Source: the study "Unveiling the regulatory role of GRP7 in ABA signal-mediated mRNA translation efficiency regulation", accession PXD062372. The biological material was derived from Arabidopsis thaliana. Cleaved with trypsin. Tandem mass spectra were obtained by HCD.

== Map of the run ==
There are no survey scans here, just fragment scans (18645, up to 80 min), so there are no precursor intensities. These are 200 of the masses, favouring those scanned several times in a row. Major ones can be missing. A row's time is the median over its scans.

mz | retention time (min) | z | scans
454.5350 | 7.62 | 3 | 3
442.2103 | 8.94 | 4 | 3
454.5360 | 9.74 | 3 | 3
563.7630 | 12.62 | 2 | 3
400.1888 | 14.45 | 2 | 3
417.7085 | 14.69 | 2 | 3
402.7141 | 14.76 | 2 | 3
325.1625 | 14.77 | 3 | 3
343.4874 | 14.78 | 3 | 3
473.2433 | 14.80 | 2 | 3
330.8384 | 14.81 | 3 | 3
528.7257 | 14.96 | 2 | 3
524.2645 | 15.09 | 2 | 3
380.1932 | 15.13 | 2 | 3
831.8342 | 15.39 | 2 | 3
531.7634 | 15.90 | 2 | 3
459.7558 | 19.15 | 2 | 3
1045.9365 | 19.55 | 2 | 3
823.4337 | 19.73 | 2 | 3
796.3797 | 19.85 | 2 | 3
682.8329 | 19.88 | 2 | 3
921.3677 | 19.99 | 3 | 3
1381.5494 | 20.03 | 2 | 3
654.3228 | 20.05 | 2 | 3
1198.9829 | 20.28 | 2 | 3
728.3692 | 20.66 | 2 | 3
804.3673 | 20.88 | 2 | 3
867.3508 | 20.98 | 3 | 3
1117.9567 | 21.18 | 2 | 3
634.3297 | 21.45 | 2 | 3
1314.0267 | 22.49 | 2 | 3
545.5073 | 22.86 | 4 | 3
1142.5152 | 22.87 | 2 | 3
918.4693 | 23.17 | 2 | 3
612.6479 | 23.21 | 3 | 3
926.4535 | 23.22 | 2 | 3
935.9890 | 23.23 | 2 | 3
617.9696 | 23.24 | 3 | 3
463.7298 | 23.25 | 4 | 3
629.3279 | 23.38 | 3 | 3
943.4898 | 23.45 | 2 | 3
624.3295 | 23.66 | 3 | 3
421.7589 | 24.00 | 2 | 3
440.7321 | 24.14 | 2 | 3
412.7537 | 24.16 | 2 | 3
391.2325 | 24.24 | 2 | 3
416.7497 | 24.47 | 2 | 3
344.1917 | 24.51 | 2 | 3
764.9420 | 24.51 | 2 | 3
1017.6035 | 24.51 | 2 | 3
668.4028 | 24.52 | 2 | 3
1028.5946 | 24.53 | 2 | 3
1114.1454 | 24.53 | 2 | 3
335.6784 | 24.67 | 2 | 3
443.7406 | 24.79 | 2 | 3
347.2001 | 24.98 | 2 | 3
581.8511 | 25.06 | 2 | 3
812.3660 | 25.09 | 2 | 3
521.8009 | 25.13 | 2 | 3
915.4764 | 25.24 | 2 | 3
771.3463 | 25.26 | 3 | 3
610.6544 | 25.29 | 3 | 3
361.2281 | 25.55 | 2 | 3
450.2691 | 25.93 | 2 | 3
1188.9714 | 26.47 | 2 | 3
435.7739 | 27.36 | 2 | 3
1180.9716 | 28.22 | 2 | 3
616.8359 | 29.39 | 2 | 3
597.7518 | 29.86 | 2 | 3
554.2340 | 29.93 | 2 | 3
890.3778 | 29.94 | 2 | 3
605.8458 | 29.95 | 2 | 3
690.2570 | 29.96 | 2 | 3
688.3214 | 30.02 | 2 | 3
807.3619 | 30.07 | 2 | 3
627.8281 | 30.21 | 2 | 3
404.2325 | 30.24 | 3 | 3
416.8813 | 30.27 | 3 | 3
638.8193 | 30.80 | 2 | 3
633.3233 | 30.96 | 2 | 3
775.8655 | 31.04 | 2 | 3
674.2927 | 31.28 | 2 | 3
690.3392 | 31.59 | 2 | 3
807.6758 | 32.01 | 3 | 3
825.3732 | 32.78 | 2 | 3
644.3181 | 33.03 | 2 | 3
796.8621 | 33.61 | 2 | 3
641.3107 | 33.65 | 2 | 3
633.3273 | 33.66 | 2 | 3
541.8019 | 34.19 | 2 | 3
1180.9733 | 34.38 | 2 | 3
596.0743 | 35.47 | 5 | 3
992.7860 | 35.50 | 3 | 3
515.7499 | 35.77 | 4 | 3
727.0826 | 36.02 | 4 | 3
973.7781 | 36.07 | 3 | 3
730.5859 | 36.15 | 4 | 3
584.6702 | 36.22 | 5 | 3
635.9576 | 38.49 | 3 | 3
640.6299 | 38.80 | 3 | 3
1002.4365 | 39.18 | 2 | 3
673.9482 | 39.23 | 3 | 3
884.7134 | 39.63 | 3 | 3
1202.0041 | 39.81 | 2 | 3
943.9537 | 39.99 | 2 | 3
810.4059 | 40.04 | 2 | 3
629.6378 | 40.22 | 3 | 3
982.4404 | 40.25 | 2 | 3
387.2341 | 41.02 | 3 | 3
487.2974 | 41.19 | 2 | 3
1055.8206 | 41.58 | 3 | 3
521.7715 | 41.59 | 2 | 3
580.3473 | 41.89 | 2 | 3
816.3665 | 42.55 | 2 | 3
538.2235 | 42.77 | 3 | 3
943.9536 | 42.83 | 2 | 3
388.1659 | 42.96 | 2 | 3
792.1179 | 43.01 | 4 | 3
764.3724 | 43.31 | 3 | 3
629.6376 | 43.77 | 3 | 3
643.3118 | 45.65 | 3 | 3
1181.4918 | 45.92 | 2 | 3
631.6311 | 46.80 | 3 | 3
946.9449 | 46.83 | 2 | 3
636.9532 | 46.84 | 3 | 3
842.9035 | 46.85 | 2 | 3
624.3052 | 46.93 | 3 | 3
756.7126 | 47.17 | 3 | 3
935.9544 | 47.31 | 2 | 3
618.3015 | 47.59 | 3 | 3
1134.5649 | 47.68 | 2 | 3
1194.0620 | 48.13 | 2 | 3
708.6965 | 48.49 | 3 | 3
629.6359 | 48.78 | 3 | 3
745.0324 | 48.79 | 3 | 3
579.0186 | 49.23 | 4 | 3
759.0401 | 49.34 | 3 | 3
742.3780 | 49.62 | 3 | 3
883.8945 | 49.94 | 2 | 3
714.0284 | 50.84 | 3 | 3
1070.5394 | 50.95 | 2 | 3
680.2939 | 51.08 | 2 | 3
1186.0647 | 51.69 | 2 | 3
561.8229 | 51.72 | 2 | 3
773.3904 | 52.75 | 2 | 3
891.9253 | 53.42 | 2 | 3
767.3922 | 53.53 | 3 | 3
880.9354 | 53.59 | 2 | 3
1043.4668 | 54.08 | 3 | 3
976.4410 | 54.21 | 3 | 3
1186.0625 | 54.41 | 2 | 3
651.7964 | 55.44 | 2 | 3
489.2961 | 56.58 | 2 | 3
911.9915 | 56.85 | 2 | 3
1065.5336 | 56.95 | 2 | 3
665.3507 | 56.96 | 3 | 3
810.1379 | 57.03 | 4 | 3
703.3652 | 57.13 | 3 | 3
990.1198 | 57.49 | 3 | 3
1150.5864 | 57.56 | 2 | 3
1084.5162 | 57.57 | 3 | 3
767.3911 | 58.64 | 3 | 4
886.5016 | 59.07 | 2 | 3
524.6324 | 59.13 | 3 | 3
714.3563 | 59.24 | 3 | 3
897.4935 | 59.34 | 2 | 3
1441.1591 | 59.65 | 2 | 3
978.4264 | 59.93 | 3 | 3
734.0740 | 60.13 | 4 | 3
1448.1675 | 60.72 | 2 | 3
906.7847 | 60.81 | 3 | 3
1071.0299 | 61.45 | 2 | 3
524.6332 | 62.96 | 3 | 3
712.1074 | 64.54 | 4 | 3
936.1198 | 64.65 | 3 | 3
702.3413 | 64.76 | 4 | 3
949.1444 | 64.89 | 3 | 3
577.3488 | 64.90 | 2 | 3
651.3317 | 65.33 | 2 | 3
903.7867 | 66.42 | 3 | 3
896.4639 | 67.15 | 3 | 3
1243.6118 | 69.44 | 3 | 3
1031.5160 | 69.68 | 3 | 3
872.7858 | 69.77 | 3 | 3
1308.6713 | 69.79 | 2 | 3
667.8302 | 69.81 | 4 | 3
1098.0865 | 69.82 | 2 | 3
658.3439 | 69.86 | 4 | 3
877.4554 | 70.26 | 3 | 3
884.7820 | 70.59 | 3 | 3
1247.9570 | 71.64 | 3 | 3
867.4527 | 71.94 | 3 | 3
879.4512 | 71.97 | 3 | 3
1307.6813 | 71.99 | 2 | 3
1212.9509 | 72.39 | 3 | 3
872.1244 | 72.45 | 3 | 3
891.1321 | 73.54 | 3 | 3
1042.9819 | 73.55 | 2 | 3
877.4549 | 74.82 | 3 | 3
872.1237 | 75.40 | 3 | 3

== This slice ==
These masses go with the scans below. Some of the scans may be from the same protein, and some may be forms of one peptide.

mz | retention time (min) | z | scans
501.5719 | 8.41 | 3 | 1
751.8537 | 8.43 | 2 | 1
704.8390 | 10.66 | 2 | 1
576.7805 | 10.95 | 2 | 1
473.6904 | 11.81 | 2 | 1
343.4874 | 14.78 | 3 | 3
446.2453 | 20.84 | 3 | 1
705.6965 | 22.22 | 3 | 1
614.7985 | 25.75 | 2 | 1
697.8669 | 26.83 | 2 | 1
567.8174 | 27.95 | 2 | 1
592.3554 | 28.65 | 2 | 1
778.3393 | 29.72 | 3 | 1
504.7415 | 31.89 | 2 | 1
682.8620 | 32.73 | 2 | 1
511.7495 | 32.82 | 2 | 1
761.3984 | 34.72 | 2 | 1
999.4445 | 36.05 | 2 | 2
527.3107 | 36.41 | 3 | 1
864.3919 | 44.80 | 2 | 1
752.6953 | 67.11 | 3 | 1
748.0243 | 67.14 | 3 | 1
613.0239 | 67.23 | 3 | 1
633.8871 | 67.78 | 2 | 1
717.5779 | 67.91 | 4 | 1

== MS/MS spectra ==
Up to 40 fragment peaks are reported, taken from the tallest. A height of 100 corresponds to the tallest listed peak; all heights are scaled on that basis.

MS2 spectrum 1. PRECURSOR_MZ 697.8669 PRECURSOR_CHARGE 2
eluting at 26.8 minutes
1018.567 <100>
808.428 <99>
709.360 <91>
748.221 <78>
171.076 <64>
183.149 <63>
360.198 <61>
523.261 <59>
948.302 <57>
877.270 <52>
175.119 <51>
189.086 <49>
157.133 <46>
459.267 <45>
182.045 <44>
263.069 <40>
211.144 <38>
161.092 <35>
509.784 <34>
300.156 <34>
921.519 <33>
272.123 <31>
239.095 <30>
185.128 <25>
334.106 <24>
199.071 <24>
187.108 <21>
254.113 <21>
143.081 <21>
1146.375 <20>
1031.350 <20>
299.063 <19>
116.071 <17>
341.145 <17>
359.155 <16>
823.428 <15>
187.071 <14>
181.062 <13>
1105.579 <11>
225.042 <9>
Likeliest peptide: TSTSPIVK[Carboxymethyl]SFNR
Assignment confidence: fair, 75%
Labelled peaks: 1018.567 (y8) | 808.428 (y6) | 709.360 (y5) | 171.076 (b2-H2O) | 183.149 (PI-CO internal) | 523.261 (y4) | 175.119 (y1) | 189.086 (b2) | 211.144 (PI internal) | 161.092 (a2) | 509.784 (y8^2) | 921.519 (y7) | 272.123 (b3-H2O) | 359.155 (b4-H2O)

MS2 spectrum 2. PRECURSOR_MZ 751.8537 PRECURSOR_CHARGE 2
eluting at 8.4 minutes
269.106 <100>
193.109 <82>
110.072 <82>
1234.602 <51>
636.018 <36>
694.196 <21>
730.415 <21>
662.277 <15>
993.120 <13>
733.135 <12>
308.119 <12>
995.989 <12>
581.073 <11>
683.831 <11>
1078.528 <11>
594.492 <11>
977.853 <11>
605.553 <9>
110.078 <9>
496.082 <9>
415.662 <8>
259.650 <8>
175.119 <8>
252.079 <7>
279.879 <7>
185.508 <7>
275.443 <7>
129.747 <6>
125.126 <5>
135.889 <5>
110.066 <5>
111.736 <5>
Likeliest peptide: HMTGSGSDKIENAR
Assignment confidence: tentative, 60%
Source protein: Oleosin 14.9 kDa (OL3, Q43284), if the peptide is right
Labelled peaks: 269.106 (b2) | 110.072 (immonium H) | 1234.602 (y12) | 730.415 (y6) | 175.119 (y1)

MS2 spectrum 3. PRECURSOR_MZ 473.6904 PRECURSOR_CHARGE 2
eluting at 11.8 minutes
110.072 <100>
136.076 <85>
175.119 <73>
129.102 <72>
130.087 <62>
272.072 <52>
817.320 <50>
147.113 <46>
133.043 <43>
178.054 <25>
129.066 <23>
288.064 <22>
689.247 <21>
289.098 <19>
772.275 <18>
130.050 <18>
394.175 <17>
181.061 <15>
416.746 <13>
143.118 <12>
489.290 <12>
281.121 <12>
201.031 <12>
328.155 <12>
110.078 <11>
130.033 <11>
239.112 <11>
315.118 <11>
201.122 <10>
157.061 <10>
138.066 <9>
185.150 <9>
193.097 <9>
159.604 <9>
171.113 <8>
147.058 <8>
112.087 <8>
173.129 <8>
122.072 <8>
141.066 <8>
Likeliest peptide: no reliable match

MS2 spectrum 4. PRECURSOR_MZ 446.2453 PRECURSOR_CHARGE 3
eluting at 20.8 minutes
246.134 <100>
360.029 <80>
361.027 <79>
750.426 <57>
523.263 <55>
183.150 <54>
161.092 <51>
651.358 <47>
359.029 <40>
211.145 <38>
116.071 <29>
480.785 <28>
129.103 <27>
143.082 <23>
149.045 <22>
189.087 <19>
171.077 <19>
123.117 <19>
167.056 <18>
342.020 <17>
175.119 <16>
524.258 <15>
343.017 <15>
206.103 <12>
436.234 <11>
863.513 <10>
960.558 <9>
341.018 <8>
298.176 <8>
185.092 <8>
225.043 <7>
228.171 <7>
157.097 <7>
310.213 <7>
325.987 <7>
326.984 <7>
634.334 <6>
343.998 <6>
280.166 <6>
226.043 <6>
Likeliest peptide: TSTSPIVKSFNR
Assignment confidence: firm, 99%
Labelled peaks: 750.426 (y6) | 523.263 (y4) | 161.092 (a2) | 651.358 (y5) | 480.785 (y8^2) | 189.087 (b2) | 171.077 (b2-H2O) | 175.119 (y1) | 436.234 (y3) | 863.513 (y7) | 960.558 (y8) | 298.176 (SPI internal) | 310.213 (PIV internal) | 634.334 (y5-NH3) | 280.166 (SPI-H2O internal)

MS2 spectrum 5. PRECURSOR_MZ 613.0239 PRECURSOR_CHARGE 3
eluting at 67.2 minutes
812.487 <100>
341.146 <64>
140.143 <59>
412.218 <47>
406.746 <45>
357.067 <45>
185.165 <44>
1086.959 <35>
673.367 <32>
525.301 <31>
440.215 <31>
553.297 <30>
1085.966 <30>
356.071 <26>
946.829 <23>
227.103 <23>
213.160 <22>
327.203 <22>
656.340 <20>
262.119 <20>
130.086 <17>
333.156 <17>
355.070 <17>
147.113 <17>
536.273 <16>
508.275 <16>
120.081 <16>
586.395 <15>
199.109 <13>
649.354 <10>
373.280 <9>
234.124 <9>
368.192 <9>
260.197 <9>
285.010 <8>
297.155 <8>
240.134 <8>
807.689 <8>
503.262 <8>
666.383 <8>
Likeliest peptide: VINFAAGPAALPENVLLK
Assignment confidence: good, 90%
Source protein: Phosphoserine aminotransferase 2, chloroplastic (PSAT2, Q9SHP0)
Labelled peaks: 812.487 (y7) | 341.146 (PEN internal) | 406.746 (y7^2) | 185.165 (a2) | 673.367 (b7) | 440.215 (PENV internal) | 553.297 (PENVL internal) | 213.160 (b2) | 327.203 (b3) | 656.340 (b7-NH3) | 130.086 (y1-NH3) | 333.156 (NFA internal) | 147.113 (y1) | 120.081 (immonium F) | 586.395 (y5) | 373.280 (y3) | 260.197 (y2) | 297.155 (AAGP internal) | 240.134 (PAA internal) | 666.383 (PENVLL internal)

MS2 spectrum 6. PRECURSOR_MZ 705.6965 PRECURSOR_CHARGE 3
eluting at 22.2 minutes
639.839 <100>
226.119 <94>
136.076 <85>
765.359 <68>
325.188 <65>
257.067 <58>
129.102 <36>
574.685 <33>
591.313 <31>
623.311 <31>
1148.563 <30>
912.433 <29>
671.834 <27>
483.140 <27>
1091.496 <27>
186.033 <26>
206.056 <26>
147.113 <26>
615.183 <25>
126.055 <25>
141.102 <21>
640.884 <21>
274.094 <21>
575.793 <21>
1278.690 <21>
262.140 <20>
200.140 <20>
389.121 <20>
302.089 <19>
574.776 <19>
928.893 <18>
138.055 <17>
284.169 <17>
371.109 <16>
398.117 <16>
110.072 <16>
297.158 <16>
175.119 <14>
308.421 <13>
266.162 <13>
Likeliest peptide: APQVYTIPPPKEQM[Oxidation]AK[Carboxymethyl]DK
Assignment confidence: speculative, 20%
Other contenders: APQVYTIPPPK[Carboxymethyl]EQM[Oxidation]AKDK, speculative, 15%
Localization is not certain.
Labelled peaks for the leading candidate: 639.839 (y11-CH4SO^2) | 136.076 (immonium Y) | 325.188 (PQV internal) | 129.102 (y1-H2O) | 591.313 (y10-CH4SO^2) | 623.311 (y10^2) | 1148.563 (y9) | 671.834 (y11^2) | 147.113 (y1) | 141.102 (a2) | 262.140 (y2) | 297.158 (b3)

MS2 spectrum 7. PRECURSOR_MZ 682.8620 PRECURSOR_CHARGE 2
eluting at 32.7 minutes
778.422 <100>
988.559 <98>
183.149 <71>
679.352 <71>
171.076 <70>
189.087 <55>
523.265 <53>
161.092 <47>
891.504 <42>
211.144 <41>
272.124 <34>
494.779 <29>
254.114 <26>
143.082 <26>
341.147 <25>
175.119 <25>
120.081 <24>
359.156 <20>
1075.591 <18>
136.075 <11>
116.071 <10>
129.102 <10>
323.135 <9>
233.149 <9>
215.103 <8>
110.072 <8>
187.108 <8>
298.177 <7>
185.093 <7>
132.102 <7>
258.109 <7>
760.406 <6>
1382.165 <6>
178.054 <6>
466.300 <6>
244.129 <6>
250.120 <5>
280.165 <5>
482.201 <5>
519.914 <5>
Relative to scan 4, the neutral mass is about 28.00 Da heavier. Recurring here: that scan's b2, y1 and y4. Moved by the same mass, divided by the ion's charge: scan 4's y5 to 679.352, y6 to 778.422, y7 to 891.504, y8 to 988.559, y8^2 to 494.779.
Likeliest peptide: TSTSPIVK[Formyl]SFNR
Assignment confidence: good, 90%
Labelled peaks: 778.422 (y6) | 988.559 (y8) | 183.149 (PI-CO internal) | 679.352 (y5) | 171.076 (b2-H2O) | 189.087 (b2) | 523.265 (y4) | 161.092 (a2) | 891.504 (y7) | 211.144 (PI internal) | 272.124 (b3-H2O) | 494.779 (y8^2) | 175.119 (y1) | 120.081 (immonium F) | 359.156 (b4-H2O) | 1075.591 (y9) | 298.177 (SPI internal) | 185.093 (SP internal) | 760.406 (y6-H2O) | 466.300 (PIVK[Formyl] internal) | 244.129 (K[Formyl]S internal) | 280.165 (SPI-H2O internal)

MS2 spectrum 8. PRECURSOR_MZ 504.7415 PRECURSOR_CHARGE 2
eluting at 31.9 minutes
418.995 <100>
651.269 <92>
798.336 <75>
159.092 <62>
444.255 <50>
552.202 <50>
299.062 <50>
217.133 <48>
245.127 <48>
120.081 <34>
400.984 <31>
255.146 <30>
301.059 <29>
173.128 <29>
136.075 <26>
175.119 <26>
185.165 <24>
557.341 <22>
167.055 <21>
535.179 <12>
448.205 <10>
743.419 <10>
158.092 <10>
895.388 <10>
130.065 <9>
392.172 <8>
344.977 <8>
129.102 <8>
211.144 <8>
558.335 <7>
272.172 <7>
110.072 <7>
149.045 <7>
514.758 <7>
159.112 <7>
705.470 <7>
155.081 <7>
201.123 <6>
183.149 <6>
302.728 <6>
Likeliest peptide: IPFVC[Carbamidomethyl]GC[Carbamidomethyl]R
Assignment confidence: firm, 99%
Source protein: Pyridoxal 5'-phosphate synthase subunit PDX1.1 (PDX11, O80448) (or a close relative)
Labelled peaks: 651.269 (y5) | 798.336 (y6) | 552.202 (y4) | 120.081 (immonium F) | 175.119 (y1) | 535.179 (y4-NH3) | 448.205 (y7^2) | 158.092 (y1-NH3) | 895.388 (y7) | 392.172 (y3) | 211.144 (b2) | 183.149 (a2)

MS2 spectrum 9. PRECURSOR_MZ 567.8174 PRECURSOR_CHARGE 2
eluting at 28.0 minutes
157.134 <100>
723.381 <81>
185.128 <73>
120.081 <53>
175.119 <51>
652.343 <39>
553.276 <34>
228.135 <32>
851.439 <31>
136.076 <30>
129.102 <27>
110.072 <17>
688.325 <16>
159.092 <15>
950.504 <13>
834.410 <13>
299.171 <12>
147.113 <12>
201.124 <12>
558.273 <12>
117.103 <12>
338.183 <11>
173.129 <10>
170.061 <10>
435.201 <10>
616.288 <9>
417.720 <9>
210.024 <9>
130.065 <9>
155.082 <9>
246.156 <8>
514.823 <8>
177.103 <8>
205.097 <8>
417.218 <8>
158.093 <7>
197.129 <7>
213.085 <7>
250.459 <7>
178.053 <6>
Likeliest peptide: AIVQAVTNYR
Assignment confidence: firm, 99%
Source protein: Pyridoxal 5'-phosphate synthase subunit PDX1.1 (PDX11, O80448)
Labelled peaks: 157.134 (a2) | 723.381 (y6) | 185.128 (b2) | 175.119 (y1) | 652.343 (y5) | 553.276 (y4) | 228.135 (VQ internal) | 851.439 (y7) | 136.076 (immonium Y) | 950.504 (y8) | 834.410 (y7-NH3) | 299.171 (VQA internal) | 201.124 (VT internal) | 338.183 (y2) | 173.129 (VT-CO internal) | 435.201 (y3-NH3) | 417.218 (y7-H2O^2) | 158.093 (y1-NH3)

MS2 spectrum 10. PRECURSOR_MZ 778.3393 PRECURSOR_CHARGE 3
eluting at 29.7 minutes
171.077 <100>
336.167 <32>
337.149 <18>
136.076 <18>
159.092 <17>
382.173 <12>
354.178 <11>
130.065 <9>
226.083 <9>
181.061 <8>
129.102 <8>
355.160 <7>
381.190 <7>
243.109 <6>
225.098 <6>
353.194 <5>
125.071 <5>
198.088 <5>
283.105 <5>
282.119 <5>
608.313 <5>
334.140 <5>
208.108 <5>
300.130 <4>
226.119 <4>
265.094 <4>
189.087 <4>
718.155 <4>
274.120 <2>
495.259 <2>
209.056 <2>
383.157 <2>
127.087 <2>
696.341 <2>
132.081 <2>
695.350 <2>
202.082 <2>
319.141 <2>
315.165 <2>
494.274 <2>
Likeliest peptide: none found

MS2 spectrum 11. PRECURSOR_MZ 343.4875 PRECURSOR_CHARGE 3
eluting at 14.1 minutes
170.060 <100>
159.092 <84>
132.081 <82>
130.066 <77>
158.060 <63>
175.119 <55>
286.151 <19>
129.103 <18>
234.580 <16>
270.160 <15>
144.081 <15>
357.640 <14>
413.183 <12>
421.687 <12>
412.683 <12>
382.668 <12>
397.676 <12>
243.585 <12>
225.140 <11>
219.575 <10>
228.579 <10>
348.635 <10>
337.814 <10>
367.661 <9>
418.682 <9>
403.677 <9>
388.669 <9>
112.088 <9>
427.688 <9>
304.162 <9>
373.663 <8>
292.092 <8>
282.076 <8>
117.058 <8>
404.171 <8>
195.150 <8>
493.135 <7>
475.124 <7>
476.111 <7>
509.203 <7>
Likeliest peptide: WKIDGSER with a calcium ion in place of two protons (+37.947 Da) (unlocalised)
Assignment confidence: good, 90%
Labelled peaks: 159.092 (immonium W) | 175.119 (y1) | 286.151 (y2-H2O) | 357.640 (y6^2) | 413.183 (y7-H2O^2 isotope) | 421.687 (y7^2) | 412.683 (y7-H2O^2) | 348.635 (y6-H2O^2) | 337.814 (p-NH3^3) | 112.088 (immonium R-NH3) | 304.162 (y2) | 292.092 (y5-H2O^2)

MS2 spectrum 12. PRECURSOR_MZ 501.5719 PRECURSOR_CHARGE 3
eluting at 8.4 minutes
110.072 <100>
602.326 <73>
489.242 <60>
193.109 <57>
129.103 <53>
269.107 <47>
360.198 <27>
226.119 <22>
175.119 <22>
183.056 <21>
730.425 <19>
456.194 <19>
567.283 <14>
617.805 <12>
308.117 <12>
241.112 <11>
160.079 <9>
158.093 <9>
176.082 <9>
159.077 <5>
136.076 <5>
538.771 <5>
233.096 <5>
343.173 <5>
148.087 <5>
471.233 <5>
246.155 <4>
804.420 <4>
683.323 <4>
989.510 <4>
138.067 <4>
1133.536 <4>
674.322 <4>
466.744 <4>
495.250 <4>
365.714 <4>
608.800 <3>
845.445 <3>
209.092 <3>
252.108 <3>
Likeliest peptide: HMTGSGSDKIENAR
Assignment confidence: firm, 99%
Source protein: Oleosin 14.9 kDa (OL3, Q43284)
Labelled peaks: 110.072 (immonium H) | 602.326 (y5) | 489.242 (y4) | 269.107 (b2) | 360.198 (y3) | 175.119 (y1) | 730.425 (y6) | 567.283 (y11^2) | 617.805 (y12^2) | 241.112 (a2) | 158.093 (y1-NH3) | 159.077 (TG internal) | 538.771 (y10^2) | 233.096 (MT internal) | 343.173 (y3-NH3) | 471.233 (y4-H2O) | 246.155 (y2) | 683.323 (y13^2) | 989.510 (y9) | 674.322 (y13-H2O^2) | 466.744 (y8^2) | 495.250 (y9^2) | 365.714 (y6^2) | 608.800 (y12-H2O^2) | 845.445 (y7)

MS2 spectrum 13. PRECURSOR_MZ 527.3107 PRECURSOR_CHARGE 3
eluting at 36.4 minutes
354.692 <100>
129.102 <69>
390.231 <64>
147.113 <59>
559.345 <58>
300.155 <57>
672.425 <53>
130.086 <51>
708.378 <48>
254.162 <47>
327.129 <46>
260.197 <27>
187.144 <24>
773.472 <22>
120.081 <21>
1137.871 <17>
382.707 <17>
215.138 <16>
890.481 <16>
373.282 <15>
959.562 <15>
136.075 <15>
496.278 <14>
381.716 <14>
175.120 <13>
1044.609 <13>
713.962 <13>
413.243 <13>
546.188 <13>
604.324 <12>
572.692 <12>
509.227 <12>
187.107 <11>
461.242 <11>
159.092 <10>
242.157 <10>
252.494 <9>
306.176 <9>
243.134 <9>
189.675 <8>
Likeliest peptide: RPKPGGDVTIGELLK
Assignment confidence: firm, 99%
Source protein: Phospholipase D alpha 1 (PLDALPHA1, Q38882)
Labelled peaks: 354.692 (b7^2) | 129.102 (y1-H2O) | 147.113 (y1) | 559.345 (y5) | 300.155 (IGE internal) | 672.425 (y6) | 130.086 (y1-NH3) | 708.378 (b7) | 254.162 (b2) | 327.129 (PGGD internal) | 260.197 (y2) | 187.144 (y3^2) | 773.472 (y7) | 215.138 (TI internal) | 890.481 (b9-H2O) | 373.282 (y3) | 413.243 (IGEL internal) | 604.324 (b12^2) | 243.134 (EL internal)

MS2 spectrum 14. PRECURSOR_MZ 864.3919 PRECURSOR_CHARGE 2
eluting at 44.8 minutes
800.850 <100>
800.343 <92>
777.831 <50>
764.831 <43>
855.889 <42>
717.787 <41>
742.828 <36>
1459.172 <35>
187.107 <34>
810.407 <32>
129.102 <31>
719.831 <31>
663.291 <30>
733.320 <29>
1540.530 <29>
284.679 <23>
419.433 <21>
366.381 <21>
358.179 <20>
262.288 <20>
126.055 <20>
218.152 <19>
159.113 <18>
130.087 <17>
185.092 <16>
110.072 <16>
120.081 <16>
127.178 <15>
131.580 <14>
Likeliest peptide: no confident match

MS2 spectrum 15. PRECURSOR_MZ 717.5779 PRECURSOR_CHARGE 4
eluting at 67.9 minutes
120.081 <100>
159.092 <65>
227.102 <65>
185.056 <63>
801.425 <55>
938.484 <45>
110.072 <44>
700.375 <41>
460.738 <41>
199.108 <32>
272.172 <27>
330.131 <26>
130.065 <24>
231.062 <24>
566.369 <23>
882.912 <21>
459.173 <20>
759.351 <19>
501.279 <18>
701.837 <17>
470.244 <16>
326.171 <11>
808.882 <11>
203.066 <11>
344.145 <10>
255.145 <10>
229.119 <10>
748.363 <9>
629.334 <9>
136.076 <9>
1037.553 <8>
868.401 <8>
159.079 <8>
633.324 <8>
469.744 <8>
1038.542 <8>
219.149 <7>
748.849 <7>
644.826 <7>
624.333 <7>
Likeliest peptide: DDPEVQFSWFVDDVEVHTAQTQPR with a sodium ion in place of a proton (+21.982 Da) (unlocalised)
Assignment confidence: good, 90%
Labelled peaks: 120.081 (immonium F) | 159.092 (immonium W) | 227.102 (PE internal) | 801.425 (y7) | 938.484 (y8) | 110.072 (immonium H) | 700.375 (y6) | 460.738 (y8-H2O^2) | 199.108 (PE-CO internal) | 272.172 (y2) | 231.062 (b2) | 759.351 (y13^2) | 501.279 (y4) | 701.837 (y12^2) | 326.171 (PEV internal) | 808.882 (y14^2) | 203.066 (a2) | 255.145 (y2-NH3) | 229.119 (EV internal) | 629.334 (y5) | 1037.553 (y9) | 469.744 (y8^2) | 624.333 (y11-H2O^2)

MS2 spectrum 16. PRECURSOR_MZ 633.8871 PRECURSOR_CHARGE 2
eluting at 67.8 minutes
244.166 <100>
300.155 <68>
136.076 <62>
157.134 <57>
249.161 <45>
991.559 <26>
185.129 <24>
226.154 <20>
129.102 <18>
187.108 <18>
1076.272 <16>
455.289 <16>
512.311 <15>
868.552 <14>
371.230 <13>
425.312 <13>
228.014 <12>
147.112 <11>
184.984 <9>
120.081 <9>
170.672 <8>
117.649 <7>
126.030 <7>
Likeliest peptide: LADVLELVGIPK
Assignment confidence: firm, 99%
Source protein: Sulfite oxidase (SOX, Q9S850)
Labelled peaks: 244.166 (y2) | 300.155 (b3) | 157.134 (a2) | 185.129 (b2) | 226.154 (y2-H2O) | 129.102 (y1-H2O) | 455.289 (VLEL internal) | 512.311 (b5) | 868.552 (y8) | 147.112 (y1)

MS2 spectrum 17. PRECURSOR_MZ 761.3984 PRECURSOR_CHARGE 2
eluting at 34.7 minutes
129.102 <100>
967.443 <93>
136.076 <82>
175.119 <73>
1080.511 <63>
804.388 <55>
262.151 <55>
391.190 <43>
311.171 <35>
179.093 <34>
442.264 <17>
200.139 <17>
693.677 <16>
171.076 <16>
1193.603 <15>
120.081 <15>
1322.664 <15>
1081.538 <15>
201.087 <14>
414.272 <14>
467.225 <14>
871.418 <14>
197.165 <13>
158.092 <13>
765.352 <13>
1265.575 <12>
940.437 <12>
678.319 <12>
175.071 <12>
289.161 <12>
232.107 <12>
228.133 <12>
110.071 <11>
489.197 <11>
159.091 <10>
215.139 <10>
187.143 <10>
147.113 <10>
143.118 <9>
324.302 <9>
Likeliest peptide: KAELLYNAIDESR
Assignment confidence: firm, 99%
Source protein: Phosphoserine aminotransferase 2, chloroplastic (PSAT2, Q9SHP0)
Labelled peaks: 967.443 (y8) | 136.076 (immonium Y) | 175.119 (y1) | 1080.511 (y9) | 804.388 (y7) | 262.151 (y2) | 391.190 (y3) | 311.171 (b3-H2O) | 442.264 (b4) | 200.139 (b2) | 1193.603 (y10) | 1322.664 (y11) | 201.087 (AE internal) | 414.272 (a4) | 158.092 (y1-NH3) | 489.197 (y4-NH3)

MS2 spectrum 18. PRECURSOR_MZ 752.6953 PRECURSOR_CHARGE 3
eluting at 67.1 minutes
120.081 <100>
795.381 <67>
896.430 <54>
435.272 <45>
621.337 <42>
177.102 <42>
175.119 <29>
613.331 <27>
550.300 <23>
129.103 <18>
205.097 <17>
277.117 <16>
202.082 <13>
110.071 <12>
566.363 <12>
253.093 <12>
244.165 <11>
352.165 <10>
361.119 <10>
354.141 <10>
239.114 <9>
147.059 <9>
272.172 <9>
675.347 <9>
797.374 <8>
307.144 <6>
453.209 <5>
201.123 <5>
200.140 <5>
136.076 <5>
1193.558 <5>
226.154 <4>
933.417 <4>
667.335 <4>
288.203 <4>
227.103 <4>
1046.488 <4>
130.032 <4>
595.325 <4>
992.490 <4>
Likeliest peptide: GFFEVTHDISNLTC[Propionamide]ADFLR
Assignment confidence: good, 90%
Source protein: Catalase-3 (CAT3, Q42547) (or a close relative)
Labelled peaks: 120.081 (immonium F) | 795.381 (y6) | 896.430 (y7) | 435.272 (y3) | 621.337 (y5) | 177.102 (a2) | 175.119 (y1) | 550.300 (y4) | 205.097 (b2) | 277.117 (FE internal) | 202.082 (SN internal) | 110.071 (immonium H) | 253.093 (HD internal) | 352.165 (b3) | 361.119 (C[Propionamide]AD internal) | 354.141 (THD internal) | 239.114 (TH internal) | 453.209 (VTHD internal) | 201.123 (VT internal) | 1193.558 (y10-NH3) | 933.417 (b8) | 288.203 (y2) | 1046.488 (b9) | 992.490 (y8-NH3)

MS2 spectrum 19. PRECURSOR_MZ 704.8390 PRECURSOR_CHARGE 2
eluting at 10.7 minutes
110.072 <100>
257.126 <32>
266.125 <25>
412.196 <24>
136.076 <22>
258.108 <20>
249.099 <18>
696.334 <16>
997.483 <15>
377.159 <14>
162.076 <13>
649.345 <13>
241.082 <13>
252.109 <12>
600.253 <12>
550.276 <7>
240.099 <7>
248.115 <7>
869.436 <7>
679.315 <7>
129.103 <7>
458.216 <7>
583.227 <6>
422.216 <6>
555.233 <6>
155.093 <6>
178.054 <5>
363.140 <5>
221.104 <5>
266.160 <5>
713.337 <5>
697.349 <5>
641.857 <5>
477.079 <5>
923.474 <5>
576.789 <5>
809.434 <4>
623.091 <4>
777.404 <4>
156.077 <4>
Likeliest peptide: YGQHNIGVQHQQ
Assignment confidence: good, 90%
Source protein: Oleosin 14.9 kDa (OL3, Q43284)
Labelled peaks: 110.072 (immonium H) | 257.126 (y2-H2O) | 266.125 (QH internal) | 412.196 (y3) | 136.076 (immonium Y) | 258.108 (y2-NH3) | 696.334 (y6) | 997.483 (b9) | 252.109 (HN internal) | 600.253 (b5) | 869.436 (b8) | 679.315 (y6-NH3) | 583.227 (b5-NH3) | 422.216 (HNIG internal) | 713.337 (b6) | 923.474 (y8) | 809.434 (y7)

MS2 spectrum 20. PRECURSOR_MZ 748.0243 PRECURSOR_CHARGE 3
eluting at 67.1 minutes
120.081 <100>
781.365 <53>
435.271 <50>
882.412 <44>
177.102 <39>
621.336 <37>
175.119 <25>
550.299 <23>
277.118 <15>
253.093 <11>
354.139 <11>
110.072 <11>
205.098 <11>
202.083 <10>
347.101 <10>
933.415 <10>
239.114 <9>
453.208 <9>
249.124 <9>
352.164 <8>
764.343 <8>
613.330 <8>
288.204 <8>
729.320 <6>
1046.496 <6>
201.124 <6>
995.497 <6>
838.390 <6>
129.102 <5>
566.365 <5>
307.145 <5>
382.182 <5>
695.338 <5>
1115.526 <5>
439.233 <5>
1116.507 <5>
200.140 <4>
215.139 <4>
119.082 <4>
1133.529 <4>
Compared with scan 18, this peptide measures about 14.01 Da lighter. Recurring here: that scan's b3, b8, b9, y1, y2, y3, y4 and y5. Shifted by that mass: that scan's y6 to 781.365, y7 to 882.412.
Likeliest peptide: GFFEVTHDISNLTC[Carbamidomethyl]ADFLR
Assignment confidence: firm, 99%
Source protein: Catalase-3 (CAT3, Q42547) (or a close relative)
Labelled peaks: 120.081 (immonium F) | 781.365 (y6) | 435.271 (y3) | 882.412 (y7) | 177.102 (a2) | 621.336 (y5) | 175.119 (y1) | 550.299 (y4) | 277.118 (FE internal) | 253.093 (HD internal) | 354.139 (THD internal) | 110.072 (immonium H) | 205.098 (b2) | 202.083 (SN internal) | 347.101 (C[Carbamidomethyl]AD internal) | 933.415 (b8) | 239.114 (TH internal) | 453.208 (VTHD internal) | 249.124 (FE-CO internal) | 352.164 (b3) | 764.343 (y6-NH3) | 288.204 (y2) | 1046.496 (b9) | 201.124 (VT internal) | 995.497 (y8) | 382.182 (y6-H2O^2) | 1115.526 (b10-H2O) | 215.139 (LT internal) | 1133.529 (b10)

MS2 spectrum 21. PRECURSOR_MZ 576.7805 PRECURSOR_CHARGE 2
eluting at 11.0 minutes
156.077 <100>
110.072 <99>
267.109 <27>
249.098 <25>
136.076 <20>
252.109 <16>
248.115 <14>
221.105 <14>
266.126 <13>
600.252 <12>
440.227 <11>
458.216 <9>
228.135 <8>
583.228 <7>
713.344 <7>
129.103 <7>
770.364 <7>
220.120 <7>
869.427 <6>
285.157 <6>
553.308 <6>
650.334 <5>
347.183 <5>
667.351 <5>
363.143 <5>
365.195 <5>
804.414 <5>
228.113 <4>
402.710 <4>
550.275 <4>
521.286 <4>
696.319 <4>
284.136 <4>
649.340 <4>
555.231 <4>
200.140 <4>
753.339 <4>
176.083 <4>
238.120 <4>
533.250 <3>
Against scan 19, this peptide measures about 256.12 Da lighter. Recurring here: that scan's b5, b6 and b8. Moved by the same mass: that scan's y3 to 156.077 (y1 here), y6 to 440.227 (y4 here), y7 to 553.308 (y5 here), y8 to 667.351 (y6 here).
Likeliest peptide: YGQHNIGVQH
Assignment confidence: firm, 99%
Source protein: Oleosin 14.9 kDa (OL3, Q43284)
Labelled peaks: 156.077 (y1) | 110.072 (immonium H) | 267.109 (y2-NH3) | 136.076 (immonium Y) | 252.109 (HN internal) | 266.126 (y2-H2O) | 600.252 (b5) | 440.227 (y4) | 228.135 (NI internal) | 583.228 (b5-NH3) | 713.344 (b6) | 770.364 (b7) | 869.427 (b8) | 285.157 (NIG internal) | 553.308 (y5) | 650.334 (y6-NH3) | 667.351 (y6) | 365.195 (y3-H2O) | 804.414 (y7) | 402.710 (y7^2) | 696.319 (b6-NH3) | 284.136 (y2) | 200.140 (NI-CO internal) | 753.339 (b7-NH3)

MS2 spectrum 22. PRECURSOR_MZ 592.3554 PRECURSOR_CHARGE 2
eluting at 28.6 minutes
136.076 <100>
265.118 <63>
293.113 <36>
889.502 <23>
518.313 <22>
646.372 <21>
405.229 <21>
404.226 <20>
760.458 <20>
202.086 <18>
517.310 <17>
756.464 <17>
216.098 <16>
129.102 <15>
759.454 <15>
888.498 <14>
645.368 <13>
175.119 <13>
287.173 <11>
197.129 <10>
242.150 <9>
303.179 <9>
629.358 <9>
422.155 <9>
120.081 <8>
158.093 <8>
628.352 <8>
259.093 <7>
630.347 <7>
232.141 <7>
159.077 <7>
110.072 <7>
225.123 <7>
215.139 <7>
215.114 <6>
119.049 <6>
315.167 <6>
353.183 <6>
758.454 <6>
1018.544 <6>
Likeliest peptide: SAGVLPGIKVDK
Assignment confidence: good, 90%
Source protein: Fructose-bisphosphate aldolase 6, cytosolic (FBA6, Q9SJQ9)
Labelled peaks: 756.464 (y7) | 216.098 (b3) | 129.102 (y1-H2O) | 287.173 (a4) | 159.077 (b2) | 315.167 (b4)

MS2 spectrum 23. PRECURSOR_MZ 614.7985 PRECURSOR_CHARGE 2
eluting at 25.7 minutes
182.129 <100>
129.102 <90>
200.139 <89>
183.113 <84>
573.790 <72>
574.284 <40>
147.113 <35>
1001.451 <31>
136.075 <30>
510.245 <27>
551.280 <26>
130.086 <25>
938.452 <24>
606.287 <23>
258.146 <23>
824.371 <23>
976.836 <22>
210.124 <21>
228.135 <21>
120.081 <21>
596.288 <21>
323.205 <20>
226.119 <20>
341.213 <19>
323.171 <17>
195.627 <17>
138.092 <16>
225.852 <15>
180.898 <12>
Likeliest peptide: no reliable match

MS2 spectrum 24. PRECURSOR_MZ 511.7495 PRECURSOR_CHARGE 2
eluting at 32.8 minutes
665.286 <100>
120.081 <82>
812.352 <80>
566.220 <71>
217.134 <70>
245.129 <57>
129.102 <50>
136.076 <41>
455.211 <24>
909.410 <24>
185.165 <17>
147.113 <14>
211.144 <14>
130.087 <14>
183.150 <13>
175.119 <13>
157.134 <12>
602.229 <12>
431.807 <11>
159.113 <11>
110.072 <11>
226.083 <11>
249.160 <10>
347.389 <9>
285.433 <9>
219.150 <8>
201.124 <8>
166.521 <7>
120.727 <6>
Compared with scan 8, this peptide measures about 14.02 Da heavier. Shared peaks include that scan's b2 and y1. Moved by the same mass, divided by the ion's charge: scan 8's y4 to 566.220, y5 to 665.286, y6 to 812.352, y7 to 909.410, y7^2 to 455.211.
Likeliest peptide: IPFVC[Propionamide]GC[Carbamidomethyl]R
Assignment confidence: fair, 75%
Source protein: Pyridoxal 5'-phosphate synthase subunit PDX1.1 (PDX11, O80448) (or a close relative), if the peptide is right
Labelled peaks: 665.286 (y5) | 120.081 (immonium F) | 812.352 (y6) | 566.220 (y4) | 217.134 (PF-CO internal) | 245.129 (PF internal) | 455.211 (y7^2) | 909.410 (y7) | 211.144 (b2) | 183.150 (a2) | 175.119 (y1)

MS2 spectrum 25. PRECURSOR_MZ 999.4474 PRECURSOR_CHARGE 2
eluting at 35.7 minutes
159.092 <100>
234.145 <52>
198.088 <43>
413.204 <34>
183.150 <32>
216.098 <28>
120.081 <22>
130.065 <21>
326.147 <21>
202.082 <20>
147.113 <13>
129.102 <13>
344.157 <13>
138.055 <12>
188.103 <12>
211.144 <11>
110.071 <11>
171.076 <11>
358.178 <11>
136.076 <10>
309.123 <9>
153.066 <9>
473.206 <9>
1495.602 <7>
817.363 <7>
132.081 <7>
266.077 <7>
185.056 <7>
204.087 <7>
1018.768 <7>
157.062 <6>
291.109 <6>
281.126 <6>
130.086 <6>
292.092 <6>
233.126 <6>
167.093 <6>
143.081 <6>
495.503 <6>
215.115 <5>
Likeliest peptide: no peptide assigned

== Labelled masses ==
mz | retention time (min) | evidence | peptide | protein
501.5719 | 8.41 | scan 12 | HMTGSGSDKIENAR | OL3
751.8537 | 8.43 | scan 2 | HMTGSGSDKIENAR (uncertain) | OL3, if the peptide is right
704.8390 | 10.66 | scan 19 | YGQHNIGVQHQQ | OL3
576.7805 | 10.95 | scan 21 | YGQHNIGVQH | OL3
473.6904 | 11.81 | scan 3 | unassigned | -
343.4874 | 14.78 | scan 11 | WKIDGSER with a calcium ion in place of two protons (+37.947 Da); the site is not settled | -
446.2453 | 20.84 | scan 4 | TSTSPIVKSFNR | -
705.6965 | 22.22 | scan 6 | APQVYTIPPPKEQM[Oxidation]AK[Carboxymethyl]DK (only a guess) | -
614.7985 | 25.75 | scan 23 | unassigned | -
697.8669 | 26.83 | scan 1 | TSTSPIVK[Carboxymethyl]SFNR (uncertain) | -
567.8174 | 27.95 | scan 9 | AIVQAVTNYR | PDX11
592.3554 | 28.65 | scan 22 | SAGVLPGIKVDK | FBA6
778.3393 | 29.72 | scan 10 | unassigned | -
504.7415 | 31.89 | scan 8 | IPFVC[Carbamidomethyl]GC[Carbamidomethyl]R | PDX11 (or a close relative)
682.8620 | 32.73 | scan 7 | TSTSPIVK[Formyl]SFNR | -
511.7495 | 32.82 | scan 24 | IPFVC[Propionamide]GC[Carbamidomethyl]R (uncertain) | PDX11 (or a close relative), if the peptide is right
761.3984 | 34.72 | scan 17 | KAELLYNAIDESR | PSAT2
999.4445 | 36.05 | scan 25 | unassigned | -
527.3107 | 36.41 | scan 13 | RPKPGGDVTIGELLK | PLDALPHA1
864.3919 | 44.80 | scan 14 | unassigned | -
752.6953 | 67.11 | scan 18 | GFFEVTHDISNLTC[Propionamide]ADFLR | CAT3 (or a close relative)
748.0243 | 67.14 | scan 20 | GFFEVTHDISNLTC[Carbamidomethyl]ADFLR | CAT3 (or a close relative)
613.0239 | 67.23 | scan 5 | VINFAAGPAALPENVLLK | PSAT2
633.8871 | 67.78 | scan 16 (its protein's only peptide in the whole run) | LADVLELVGIPK | SOX (rests on one peptide)
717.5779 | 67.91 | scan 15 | DDPEVQFSWFVDDVEVHTAQTQPR, carrying a sodium ion in place of a proton (+21.982 Da) at an undetermined site | -

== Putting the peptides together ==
- Scans 5 and 17: 2 peptides of Phosphoserine aminotransferase 2, chloroplastic (PSAT2, Q9SHP0). These scans cover residues 63-80 and 331-343 of its 422 residues.
- Scans 8 and 9: 2 peptides of Pyridoxal 5'-phosphate synthase subunit PDX1.1 (PDX11, O80448). These scans cover residues 140-147 and 267-276 of its 309 residues. 1 of the peptides could also come from a close relative. Scan 24 may belong here too.
- Scans 12, 19 and 21: 3 peptides of Oleosin 14.9 kDa (OL3, Q43284). These scans cover residues 103-116 and 128-139 of its 141 residues. Scan 2 may belong here too.